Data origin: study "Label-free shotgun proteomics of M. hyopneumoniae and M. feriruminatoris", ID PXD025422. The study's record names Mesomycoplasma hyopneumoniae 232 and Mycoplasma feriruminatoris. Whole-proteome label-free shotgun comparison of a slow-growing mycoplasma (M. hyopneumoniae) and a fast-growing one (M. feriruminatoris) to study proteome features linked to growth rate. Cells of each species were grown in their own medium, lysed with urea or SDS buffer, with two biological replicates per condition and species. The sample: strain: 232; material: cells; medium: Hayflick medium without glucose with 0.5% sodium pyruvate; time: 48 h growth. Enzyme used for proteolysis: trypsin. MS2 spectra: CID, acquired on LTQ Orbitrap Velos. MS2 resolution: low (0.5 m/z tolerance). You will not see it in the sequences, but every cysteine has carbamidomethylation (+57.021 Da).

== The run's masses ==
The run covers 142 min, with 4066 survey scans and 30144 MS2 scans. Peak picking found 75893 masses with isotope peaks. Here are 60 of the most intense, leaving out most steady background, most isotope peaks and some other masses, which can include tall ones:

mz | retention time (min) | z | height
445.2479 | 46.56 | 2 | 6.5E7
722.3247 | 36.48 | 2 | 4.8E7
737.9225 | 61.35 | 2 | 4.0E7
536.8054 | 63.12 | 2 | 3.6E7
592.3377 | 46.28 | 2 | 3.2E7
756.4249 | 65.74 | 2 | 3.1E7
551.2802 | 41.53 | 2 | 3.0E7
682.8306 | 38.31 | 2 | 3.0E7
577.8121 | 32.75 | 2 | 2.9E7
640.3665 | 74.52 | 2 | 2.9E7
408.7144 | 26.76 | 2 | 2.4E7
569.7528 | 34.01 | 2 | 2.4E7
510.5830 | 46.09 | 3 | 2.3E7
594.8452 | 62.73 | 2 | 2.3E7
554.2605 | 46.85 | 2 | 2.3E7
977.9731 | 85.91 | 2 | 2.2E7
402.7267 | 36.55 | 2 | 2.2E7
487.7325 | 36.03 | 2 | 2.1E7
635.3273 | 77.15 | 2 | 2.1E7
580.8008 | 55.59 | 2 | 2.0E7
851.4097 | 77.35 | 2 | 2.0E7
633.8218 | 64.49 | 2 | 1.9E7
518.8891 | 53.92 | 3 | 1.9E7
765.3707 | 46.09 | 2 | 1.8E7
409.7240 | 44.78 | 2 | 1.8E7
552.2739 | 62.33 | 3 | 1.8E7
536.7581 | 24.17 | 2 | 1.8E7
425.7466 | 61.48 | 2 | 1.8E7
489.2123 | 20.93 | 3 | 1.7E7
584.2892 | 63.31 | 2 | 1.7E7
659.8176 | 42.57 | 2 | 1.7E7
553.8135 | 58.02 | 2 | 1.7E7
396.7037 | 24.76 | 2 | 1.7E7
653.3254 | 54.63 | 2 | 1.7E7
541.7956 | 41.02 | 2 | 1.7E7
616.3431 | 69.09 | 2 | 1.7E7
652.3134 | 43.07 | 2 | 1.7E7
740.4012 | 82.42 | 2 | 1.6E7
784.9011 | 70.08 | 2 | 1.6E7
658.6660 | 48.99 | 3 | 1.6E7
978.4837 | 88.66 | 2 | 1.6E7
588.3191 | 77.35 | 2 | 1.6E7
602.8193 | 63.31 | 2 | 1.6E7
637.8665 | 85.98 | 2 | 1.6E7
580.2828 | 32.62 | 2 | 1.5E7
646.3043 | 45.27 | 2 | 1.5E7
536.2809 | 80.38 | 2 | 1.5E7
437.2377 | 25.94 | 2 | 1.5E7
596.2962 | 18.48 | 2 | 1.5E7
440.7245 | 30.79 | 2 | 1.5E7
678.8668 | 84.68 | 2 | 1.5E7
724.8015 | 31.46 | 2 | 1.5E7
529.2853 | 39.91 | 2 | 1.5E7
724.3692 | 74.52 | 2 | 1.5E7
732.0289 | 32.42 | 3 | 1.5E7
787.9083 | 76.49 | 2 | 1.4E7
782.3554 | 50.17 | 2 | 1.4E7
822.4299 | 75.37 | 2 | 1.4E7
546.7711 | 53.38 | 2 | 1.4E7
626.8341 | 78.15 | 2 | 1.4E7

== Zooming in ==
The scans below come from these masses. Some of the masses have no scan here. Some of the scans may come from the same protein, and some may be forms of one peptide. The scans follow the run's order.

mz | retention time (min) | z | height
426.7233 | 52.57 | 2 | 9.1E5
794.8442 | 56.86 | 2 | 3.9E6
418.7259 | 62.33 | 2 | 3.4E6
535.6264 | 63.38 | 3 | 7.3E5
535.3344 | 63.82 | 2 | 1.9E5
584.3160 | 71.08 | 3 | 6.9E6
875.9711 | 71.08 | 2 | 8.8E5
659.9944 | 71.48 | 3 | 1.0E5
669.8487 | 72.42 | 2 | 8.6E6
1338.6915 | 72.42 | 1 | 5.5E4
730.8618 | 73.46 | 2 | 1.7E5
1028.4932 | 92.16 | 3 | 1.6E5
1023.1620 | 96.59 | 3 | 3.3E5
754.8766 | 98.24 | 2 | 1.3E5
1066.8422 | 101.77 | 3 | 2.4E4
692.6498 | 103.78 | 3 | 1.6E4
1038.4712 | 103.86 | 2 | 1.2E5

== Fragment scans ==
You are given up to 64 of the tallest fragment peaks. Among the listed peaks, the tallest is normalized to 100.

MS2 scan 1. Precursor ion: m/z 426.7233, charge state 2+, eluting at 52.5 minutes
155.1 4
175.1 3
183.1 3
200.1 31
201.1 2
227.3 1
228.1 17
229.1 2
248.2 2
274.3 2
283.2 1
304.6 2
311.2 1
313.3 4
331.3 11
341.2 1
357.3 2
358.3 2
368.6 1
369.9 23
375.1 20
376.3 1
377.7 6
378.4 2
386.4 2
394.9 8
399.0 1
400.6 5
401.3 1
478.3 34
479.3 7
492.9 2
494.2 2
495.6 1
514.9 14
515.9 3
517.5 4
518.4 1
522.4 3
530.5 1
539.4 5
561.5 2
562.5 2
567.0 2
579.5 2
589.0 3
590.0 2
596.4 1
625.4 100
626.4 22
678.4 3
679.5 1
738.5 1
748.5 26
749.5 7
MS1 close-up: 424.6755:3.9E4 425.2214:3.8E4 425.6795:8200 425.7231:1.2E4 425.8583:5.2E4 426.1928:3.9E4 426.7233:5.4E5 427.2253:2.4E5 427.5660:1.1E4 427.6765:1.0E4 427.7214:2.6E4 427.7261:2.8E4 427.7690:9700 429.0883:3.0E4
Marked peaks: y1 at 175.1, a2 at 200.1, b2 at 228.1, y3 at 331.3, b3-NH3 at 358.3, y6++ at 369.9, b3 at 375.1, y4 at 478.3, y4 isotope at 479.3, b4 at 522.4, y5 at 625.4, y5 isotope at 626.4, b6 at 678.4, b6 isotope at 679.5
Sequences that fit: {"NIM(+15.99)FGVR": "very high"}
From: transketolase (tktA, Q600M4, Mesomycoplasma hyopneumoniae)

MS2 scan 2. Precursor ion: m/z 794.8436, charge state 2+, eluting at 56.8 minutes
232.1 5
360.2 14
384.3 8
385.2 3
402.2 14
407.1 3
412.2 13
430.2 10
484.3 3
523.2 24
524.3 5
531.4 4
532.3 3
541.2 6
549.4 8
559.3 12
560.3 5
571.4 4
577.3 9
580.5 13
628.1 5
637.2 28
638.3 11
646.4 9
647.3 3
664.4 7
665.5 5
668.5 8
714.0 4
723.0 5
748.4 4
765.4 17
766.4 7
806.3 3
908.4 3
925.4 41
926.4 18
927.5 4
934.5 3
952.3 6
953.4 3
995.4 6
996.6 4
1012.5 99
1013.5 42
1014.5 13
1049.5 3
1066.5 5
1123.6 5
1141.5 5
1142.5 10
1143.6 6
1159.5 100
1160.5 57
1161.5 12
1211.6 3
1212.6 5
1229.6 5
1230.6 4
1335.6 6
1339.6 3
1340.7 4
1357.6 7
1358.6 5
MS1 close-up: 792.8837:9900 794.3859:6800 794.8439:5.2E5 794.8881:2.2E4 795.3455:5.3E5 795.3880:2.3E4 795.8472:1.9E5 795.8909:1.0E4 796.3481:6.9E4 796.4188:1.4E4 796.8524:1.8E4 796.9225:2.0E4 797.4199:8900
Marked peaks: y3 at 360.2, a5 at 402.2, b5-H2O at 412.2, b5 at 430.2, y4 at 523.2, y4 isotope at 524.3, a6 at 549.4, b6-H2O at 559.3, b6-H2O isotope at 560.3, b6 at 577.3, y9++ at 580.5, y5 or y10++ at 637.2, b7-H2O at 646.4, b7-H2O isotope at 647.3, b7 at 664.4, y12++ at 723.0, y6-NH3 at 748.4, y6 at 765.4, b8-H2O at 806.3, y7-NH3 at 908.4, y7 at 925.4, y7 isotope at 926.4, b9-H2O at 934.5, b9 at 952.3, b9 isotope at 953.4, y8-NH3 at 995.4, y8-NH3 isotope at 996.6, y8 at 1012.5, y8 isotope at 1013.5, b10-NH3 at 1049.5, b10 at 1066.5, y9-H2O at 1141.5, y9-NH3 at 1142.5, y9-NH3 isotope at 1143.6, y9 at 1159.5, y9 isotope at 1160.5, b11-H2O at 1211.6, b11-NH3 at 1212.6, b11 at 1229.6, b11 isotope at 1230.6, b12-H2O at 1339.6, b12 at 1357.6, b12 isotope at 1358.6
Sequences that fit: {"GSDGIFSCQNYQGR": "very high"}
From: transketolase (tktA, Q600M4, Mesomycoplasma hyopneumoniae)

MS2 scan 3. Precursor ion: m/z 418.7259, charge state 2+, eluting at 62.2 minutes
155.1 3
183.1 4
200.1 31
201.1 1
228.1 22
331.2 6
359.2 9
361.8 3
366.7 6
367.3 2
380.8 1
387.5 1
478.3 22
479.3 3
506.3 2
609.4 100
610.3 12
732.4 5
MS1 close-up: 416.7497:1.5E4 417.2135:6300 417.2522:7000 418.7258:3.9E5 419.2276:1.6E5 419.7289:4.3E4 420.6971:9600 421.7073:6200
Relative to scan 1, this peptide measures about 15.99 Da lighter. The peaks in common include that scan's b2 and y4. Shifted by that mass, divided by the ion's charge: scan 1's b3 to 359.2, b4 to 506.3, y5 to 609.4, y6++ to 361.8.
Marked peaks: a2 at 200.1, b2 at 228.1, b3 at 359.2, y6++ at 361.8, y4 at 478.3, y4 isotope at 479.3, b4 at 506.3, y5 at 609.4, y5 isotope at 610.3
Sequences that fit: {"NIMFGVR": "very high"}
From: transketolase (tktA, Q600M4, Mesomycoplasma hyopneumoniae)

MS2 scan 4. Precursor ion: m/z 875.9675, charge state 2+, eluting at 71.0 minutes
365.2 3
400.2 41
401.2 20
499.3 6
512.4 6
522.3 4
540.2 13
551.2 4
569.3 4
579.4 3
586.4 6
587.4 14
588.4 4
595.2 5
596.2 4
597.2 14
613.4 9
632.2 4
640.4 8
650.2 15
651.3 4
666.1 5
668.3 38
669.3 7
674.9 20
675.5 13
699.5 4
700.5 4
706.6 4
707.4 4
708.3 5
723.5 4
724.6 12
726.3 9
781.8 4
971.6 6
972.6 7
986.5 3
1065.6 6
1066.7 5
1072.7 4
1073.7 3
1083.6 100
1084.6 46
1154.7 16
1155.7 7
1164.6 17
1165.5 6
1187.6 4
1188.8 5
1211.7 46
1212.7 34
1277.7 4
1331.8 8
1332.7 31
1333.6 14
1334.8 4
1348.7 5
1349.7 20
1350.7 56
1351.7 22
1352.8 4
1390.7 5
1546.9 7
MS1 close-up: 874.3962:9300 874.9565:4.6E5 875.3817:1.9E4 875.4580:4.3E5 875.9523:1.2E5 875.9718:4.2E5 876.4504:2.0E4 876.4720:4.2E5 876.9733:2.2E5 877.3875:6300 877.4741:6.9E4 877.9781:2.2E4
Marked peaks: b5-H2O at 522.3, b5 at 540.2, a6 at 569.3, b6-H2O at 579.4, y5 at 587.4, y5 isotope at 588.4, b6 at 597.2, a7 at 640.4, b7-H2O at 650.2, b7 at 668.3, b7 isotope at 669.3, y13++ at 674.9, y14++ at 724.6, y15++ at 781.8, y9 at 986.5, y10-H2O at 1065.6, y10 at 1083.6, y10 isotope at 1084.6, y11 at 1154.7, y11 isotope at 1155.7, b12 at 1164.6, b12 isotope at 1165.5, y12 at 1211.7, y12 isotope at 1212.7, b13 at 1277.7, y13-NH3 at 1331.8, y13 at 1348.7, b14 at 1390.7
Sequences that fit: {"TSDVHGAPLGNDILTLK": "very high"}
From: transketolase (tktA, Q600M4, Mesomycoplasma hyopneumoniae)

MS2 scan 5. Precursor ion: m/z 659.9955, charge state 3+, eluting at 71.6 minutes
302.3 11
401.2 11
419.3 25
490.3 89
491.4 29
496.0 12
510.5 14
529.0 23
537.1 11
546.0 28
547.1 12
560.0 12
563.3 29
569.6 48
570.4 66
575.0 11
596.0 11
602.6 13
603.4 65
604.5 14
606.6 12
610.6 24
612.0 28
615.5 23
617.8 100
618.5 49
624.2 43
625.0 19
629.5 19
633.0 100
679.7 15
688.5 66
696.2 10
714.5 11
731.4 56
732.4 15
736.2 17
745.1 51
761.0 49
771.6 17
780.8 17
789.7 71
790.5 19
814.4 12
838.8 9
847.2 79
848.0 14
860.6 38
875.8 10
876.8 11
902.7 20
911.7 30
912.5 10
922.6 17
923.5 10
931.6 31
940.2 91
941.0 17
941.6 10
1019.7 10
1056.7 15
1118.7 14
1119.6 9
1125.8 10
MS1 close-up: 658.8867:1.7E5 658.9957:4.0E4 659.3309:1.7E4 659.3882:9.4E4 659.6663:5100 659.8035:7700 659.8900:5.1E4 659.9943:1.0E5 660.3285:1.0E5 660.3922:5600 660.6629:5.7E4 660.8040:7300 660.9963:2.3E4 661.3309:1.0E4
Marked peaks: y5++ at 302.3, b4 at 401.2, y3 at 419.3, y4 at 490.3, y4 isotope at 491.4, b10++ at 510.5, y9++ at 529.0, b11++ at 560.0, y5 at 603.4, y5 isotope at 604.5, b12-H2O++ at 615.5, b12++ at 624.2, b13++ at 688.5, y6 at 731.4, y6 isotope at 732.4, b14++ at 745.1, y13++ at 761.0, y14++ at 789.7, y15++ at 847.2, y7 at 860.6, b17++ or y16-H2O++ at 902.7, y16++ at 911.7, y17++ at 940.2, y8-H2O at 941.6, y9 at 1056.7
Sequences that fit: {"VGEDGPTHEPVEQLAMLR": "very high"}
From: transketolase (tktA, Q600M4, Mesomycoplasma hyopneumoniae)

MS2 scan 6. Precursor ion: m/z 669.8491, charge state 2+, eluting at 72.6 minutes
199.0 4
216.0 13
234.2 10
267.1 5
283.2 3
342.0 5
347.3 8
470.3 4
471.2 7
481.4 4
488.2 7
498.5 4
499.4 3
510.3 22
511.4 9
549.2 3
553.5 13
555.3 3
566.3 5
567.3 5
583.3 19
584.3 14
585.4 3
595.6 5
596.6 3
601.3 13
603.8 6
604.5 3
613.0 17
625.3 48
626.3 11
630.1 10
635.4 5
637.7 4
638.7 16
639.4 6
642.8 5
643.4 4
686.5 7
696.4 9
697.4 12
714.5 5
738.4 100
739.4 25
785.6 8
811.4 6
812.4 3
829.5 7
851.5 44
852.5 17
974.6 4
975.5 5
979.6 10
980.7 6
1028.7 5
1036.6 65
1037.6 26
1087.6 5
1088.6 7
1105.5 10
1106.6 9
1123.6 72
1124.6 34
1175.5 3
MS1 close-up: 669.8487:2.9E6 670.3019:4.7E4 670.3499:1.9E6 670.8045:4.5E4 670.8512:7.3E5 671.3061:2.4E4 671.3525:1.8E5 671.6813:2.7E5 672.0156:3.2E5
Marked peaks: b2 at 216.0, y2 at 234.2, y3 at 347.3, b5-H2O at 470.3, b5-NH3 at 471.2, b5 at 488.2, y4 at 510.3, y4 isotope at 511.4, y10-H2O++ at 553.5, b6-H2O at 583.3, b6 at 601.3, y11++ at 613.0, y5 at 625.3, y5 isotope at 626.3, a7 at 686.5, b7-H2O at 696.4, b7-NH3 at 697.4, b7 at 714.5, y6 at 738.4, y6 isotope at 739.4, b8-H2O at 811.4, b8 at 829.5, y7 at 851.5, y7 isotope at 852.5, b9-H2O at 974.6, b9-NH3 at 975.5, y8 at 979.6, y8 isotope at 980.7, y9 at 1036.6, y9 isotope at 1037.6, b10-H2O at 1087.6, b10-NH3 at 1088.6, b10 at 1105.5, y10 at 1123.6, y10 isotope at 1124.6, b11-NH3 at 1175.5
Sequences that fit: {"NTSGQILDYISK": "very high"}
From: transketolase (tktA, Q600M4, Mesomycoplasma hyopneumoniae)

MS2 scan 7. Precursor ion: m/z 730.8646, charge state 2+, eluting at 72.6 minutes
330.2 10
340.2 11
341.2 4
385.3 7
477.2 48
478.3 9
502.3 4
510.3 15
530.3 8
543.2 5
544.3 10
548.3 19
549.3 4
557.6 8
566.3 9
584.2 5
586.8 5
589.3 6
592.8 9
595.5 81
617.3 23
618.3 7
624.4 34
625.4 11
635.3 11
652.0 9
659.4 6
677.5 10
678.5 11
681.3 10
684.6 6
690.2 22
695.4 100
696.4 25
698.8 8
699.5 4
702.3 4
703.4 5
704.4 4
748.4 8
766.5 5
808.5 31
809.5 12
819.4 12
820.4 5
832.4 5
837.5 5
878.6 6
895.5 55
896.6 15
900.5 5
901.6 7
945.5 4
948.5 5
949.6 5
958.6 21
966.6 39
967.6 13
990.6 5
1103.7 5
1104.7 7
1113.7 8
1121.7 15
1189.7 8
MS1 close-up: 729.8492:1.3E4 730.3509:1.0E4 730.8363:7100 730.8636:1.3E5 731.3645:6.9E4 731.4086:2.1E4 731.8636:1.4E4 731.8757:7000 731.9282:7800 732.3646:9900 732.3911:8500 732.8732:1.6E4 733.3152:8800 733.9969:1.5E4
Marked peaks: b3-H2O at 330.2, y3 at 340.2, b4-H2O at 477.2, b4-H2O isotope at 478.3, y5 at 510.3, b5-H2O at 548.3, b5-H2O isotope at 549.3, b5 at 566.3, y12++ at 592.8, y6 at 624.4, y6 isotope at 625.4, b6-H2O at 635.3, y7-H2O at 677.5, y7 at 695.4, y7 isotope at 696.4, b7-H2O at 748.4, b7 at 766.5, y8 at 808.5, y8 isotope at 809.5, b8-H2O at 819.4, b8 at 837.5, y9-NH3 at 878.6, y9 at 895.5, y9 isotope at 896.6, y10-H2O at 948.5, y10 at 966.6, y10 isotope at 967.6, b10-H2O at 990.6, b11-H2O at 1103.7, y11 at 1113.7, b11 at 1121.7
Sequences that fit: {"EFAM(+15.99)ASIANGIALH": "very high"}
From: transketolase (tktA, Q600M4, Mesomycoplasma hyopneumoniae)

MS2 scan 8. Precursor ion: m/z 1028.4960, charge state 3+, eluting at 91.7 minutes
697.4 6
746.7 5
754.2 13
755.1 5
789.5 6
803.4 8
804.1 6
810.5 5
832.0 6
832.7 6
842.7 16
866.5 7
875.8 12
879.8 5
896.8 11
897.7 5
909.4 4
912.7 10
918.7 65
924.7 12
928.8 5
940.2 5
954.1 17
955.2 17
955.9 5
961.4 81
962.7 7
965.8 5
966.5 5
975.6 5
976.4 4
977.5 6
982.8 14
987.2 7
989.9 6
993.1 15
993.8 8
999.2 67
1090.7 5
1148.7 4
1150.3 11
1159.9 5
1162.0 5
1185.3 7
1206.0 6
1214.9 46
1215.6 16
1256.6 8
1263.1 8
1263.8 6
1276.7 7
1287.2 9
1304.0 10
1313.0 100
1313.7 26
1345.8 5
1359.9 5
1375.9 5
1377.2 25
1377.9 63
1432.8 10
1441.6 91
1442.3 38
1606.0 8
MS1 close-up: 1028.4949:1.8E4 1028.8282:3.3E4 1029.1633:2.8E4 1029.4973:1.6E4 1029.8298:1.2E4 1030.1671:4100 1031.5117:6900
Marked peaks: b13++ at 754.2, y15++ at 789.5, b14++ at 803.4, b15++ at 832.0, b24+++ at 875.8, b16++ or y24+++ at 896.8, b25+++ at 918.7, b17++ or y18-H2O++ at 954.1, b26+++ at 961.4, b18++ at 982.8, b27+++ at 999.2, b21++ at 1150.3, b22++ at 1214.9, b24++ at 1313.0, b25++ at 1377.2, b26++ at 1441.6, b14 at 1606.0
Sequences that fit: {"LPVSYIFSHDSLM(+15.99)VGEDGPTHEPVEQLA": "high", "LP(+15.99)VSYIFSHDSLMVGEDGPTHEPVEQLA": "very low"}
The doubt is over which residue is modified.
From: transketolase (tktA, Q600M4, Mesomycoplasma hyopneumoniae)

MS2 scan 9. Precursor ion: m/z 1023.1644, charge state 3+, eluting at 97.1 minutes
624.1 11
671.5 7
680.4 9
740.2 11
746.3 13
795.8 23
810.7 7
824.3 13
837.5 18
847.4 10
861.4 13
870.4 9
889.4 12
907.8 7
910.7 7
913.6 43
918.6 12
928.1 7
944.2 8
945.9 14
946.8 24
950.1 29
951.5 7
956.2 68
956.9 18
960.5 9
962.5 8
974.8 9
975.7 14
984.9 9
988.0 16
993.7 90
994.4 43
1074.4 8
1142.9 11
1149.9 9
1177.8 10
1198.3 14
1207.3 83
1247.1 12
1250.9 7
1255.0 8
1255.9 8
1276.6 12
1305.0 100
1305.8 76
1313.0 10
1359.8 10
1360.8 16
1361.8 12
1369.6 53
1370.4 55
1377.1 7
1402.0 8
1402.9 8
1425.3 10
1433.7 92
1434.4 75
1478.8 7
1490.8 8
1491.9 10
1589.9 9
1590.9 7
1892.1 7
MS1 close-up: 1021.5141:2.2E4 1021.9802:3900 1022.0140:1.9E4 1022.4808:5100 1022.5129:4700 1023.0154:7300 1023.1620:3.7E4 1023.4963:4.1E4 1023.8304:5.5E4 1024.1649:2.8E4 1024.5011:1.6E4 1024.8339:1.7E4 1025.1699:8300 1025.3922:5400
Compared with scan 8, the neutral mass is about 15.99 Da lighter. Moved by the same mass, divided by the ion's charge: scan 8's b13++ to 746.3, b14 to 1589.9, b14++ to 795.8, b15++ to 824.3, b18++ to 974.8.
Marked peaks: b11++ at 624.1, b12++ at 680.4, y14++ at 740.2, b13++ at 746.3, b14++ at 795.8, b15++ at 824.3, b24+++ at 870.4, b8-H2O at 889.4, b17++ or y18-H2O++ at 945.9, b26+++ at 956.2, b18++ at 974.8, b27+++ at 993.7, y22++ at 1198.3, b24++ at 1305.0, b12 at 1359.8, b25++ at 1369.6, b26++ at 1433.7, y14 at 1478.8, b13 at 1490.8, b14 at 1589.9, b14 isotope at 1590.9
Sequences that fit: {"LPVSYIFSHDSLMVGEDGPTHEPVEQLA": "moderate"}
From: transketolase (tktA, Q600M4, Mesomycoplasma hyopneumoniae), if the peptide is right

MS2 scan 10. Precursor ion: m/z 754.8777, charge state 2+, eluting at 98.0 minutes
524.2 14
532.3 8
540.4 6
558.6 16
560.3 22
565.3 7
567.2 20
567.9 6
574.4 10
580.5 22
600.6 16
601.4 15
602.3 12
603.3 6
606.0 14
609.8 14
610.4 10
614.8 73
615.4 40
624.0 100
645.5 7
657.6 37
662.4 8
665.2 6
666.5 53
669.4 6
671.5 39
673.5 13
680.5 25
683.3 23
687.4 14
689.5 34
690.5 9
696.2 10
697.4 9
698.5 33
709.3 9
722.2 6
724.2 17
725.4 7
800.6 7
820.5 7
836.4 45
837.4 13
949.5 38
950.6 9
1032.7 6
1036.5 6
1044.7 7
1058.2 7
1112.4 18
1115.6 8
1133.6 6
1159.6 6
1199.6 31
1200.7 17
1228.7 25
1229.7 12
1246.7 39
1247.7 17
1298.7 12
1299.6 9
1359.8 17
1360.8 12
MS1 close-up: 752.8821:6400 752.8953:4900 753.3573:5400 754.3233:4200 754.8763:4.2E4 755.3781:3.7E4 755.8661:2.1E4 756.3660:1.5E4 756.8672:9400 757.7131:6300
Marked peaks: a5 at 532.3, b5 at 560.3, b10++ at 580.5, y10++ at 600.6, y5 at 602.3, y5 isotope at 603.3, b11++ at 624.0, a6 at 645.5, b6 at 673.5, b12++ at 680.5, y6 at 689.5, y6 isotope at 690.5, y12++ at 698.5, b7 at 820.5, y7 at 836.4, y7 isotope at 837.4, y8 at 949.5, y8 isotope at 950.6, b9 at 1044.7, y9 at 1112.4, b10 at 1159.6, y10 at 1199.6, y10 isotope at 1200.7, b11-H2O at 1228.7, b11-H2O isotope at 1229.7, b11 at 1246.7, b11 isotope at 1247.7, y11 at 1298.7, y11 isotope at 1299.6, b12 at 1359.8, b12 isotope at 1360.8
Sequences that fit: {"LPVSYIFSHDSLM": "very high"}
From: transketolase (tktA, Q600M4, Mesomycoplasma hyopneumoniae)

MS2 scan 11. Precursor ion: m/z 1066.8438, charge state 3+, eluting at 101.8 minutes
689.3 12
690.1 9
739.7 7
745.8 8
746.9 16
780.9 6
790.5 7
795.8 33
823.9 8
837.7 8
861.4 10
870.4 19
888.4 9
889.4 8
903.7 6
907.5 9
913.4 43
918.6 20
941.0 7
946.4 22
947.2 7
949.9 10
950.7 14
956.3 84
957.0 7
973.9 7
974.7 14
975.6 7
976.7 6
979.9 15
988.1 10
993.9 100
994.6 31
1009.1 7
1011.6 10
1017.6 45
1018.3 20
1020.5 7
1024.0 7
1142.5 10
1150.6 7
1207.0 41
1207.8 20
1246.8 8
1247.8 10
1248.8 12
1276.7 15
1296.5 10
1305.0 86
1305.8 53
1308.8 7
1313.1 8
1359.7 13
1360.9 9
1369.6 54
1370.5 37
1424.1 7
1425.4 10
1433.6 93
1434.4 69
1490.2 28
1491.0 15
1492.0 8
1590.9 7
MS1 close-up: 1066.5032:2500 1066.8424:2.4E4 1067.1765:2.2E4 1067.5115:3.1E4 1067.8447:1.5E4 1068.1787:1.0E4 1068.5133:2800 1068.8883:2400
Marked peaks: b13++ at 745.8, b14++ at 795.8, b15++ at 823.9, b24+++ at 870.4, b16++ at 888.4, b8 at 907.5, b25+++ at 913.4, b17++ at 946.4, b18++ at 974.7, b27+++ at 993.9, b28+++ at 1017.6, y19++ at 1020.5, b22++ at 1207.0, b24++ at 1305.0, y12 at 1308.8, b12 at 1359.7, b25++ at 1369.6, b26-H2O++ at 1424.1, b26++ at 1433.6
Sequences that fit: {"LPVSYIFSHDSLMVGEDGPTHEPVEQLAM": "very high"}
From: transketolase (tktA, Q600M4, Mesomycoplasma hyopneumoniae)

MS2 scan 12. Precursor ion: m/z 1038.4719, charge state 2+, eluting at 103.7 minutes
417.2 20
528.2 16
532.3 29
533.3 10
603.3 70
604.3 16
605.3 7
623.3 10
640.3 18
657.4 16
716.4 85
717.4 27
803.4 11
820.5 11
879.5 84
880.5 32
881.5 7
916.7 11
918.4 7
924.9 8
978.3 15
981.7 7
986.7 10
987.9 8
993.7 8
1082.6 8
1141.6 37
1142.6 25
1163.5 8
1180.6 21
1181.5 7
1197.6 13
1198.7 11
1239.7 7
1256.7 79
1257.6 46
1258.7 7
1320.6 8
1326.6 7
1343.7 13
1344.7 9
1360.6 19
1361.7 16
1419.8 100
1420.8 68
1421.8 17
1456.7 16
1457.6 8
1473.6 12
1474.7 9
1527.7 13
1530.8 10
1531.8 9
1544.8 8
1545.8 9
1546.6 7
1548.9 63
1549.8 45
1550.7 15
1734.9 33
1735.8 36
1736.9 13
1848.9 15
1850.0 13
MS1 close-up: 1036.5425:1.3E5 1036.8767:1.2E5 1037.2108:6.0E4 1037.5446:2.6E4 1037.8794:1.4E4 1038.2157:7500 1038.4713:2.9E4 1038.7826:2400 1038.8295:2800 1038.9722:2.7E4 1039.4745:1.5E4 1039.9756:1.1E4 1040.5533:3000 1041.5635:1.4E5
Marked peaks: y3 at 417.2, b4 at 528.2, y4 at 532.3, y4 isotope at 533.3, y5 at 603.3, y5 isotope at 604.3, b5-NH3 at 640.3, b5 at 657.4, y6 at 716.4, y6 isotope at 717.4, b6-NH3 at 803.4, b6 at 820.5, y7 at 879.5, y7 isotope at 880.5, b7-NH3 at 918.4, y14++ at 924.9, y15++ at 981.7, y9 at 1141.6, y9 isotope at 1142.6, b9-NH3 at 1180.6, b9-NH3 isotope at 1181.5, b9 at 1197.6, b9 isotope at 1198.7, y10-NH3 at 1239.7, y10 at 1256.7, y10 isotope at 1257.6, b10-NH3 at 1343.7, b10-NH3 isotope at 1344.7, b10 at 1360.6, b10 isotope at 1361.7, y11 at 1419.8, y11 isotope at 1420.8, b11-NH3 at 1456.7, b11-NH3 isotope at 1457.6, b11 at 1473.6, b11 isotope at 1474.7, b12-NH3 at 1527.7, y12-H2O at 1530.8, y12-H2O isotope at 1531.8, b12 at 1544.8, b12 isotope at 1545.8, y12 at 1548.9, y12 isotope at 1549.8, y13 at 1734.9, y13 isotope at 1735.8, y14 at 1848.9, y14 isotope at 1850.0
Sequences that fit: {"NLNWEYDDFYLADELR": "very high"}
From: transketolase (tktA, Q600M4, Mesomycoplasma hyopneumoniae)

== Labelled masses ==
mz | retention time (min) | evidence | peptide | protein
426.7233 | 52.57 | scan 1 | NIM(+15.99)FGVR | tktA
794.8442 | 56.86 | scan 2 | GSDGIFSCQNYQGR | tktA
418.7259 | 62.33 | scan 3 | NIMFGVR | tktA
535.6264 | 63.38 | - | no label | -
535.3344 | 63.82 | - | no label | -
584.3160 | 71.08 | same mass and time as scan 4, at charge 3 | TSDVHGAPLGNDILTLK | tktA
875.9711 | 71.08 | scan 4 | TSDVHGAPLGNDILTLK | tktA
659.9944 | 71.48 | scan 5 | VGEDGPTHEPVEQLAMLR | tktA
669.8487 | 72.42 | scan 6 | NTSGQILDYISK | tktA
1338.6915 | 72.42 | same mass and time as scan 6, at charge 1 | NTSGQILDYISK | tktA
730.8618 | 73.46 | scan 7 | EFAM(+15.99)ASIANGIALH | tktA
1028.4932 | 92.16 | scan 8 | LPVSYIFSHDSLM(+15.99)VGEDGPTHEPVEQLA (site uncertain) | tktA
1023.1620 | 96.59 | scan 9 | LPVSYIFSHDSLMVGEDGPTHEPVEQLA (uncertain) | tktA, if the peptide is right
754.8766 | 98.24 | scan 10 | LPVSYIFSHDSLM | tktA
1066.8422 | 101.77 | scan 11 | LPVSYIFSHDSLMVGEDGPTHEPVEQLAM | tktA
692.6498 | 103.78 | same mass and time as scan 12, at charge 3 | NLNWEYDDFYLADELR | tktA
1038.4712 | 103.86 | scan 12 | NLNWEYDDFYLADELR | tktA

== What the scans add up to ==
- Scans 1, 2, 3, 4, 5, 6, 7, 8, 10, 11 and 12: 10 peptides of transketolase (tktA, Q600M4, Mesomycoplasma hyopneumoniae). These scans cover residues 251-267, 269-284, 334-345, 365-399 and 428-458 of its 615 residues. Scan 9 may belong here too.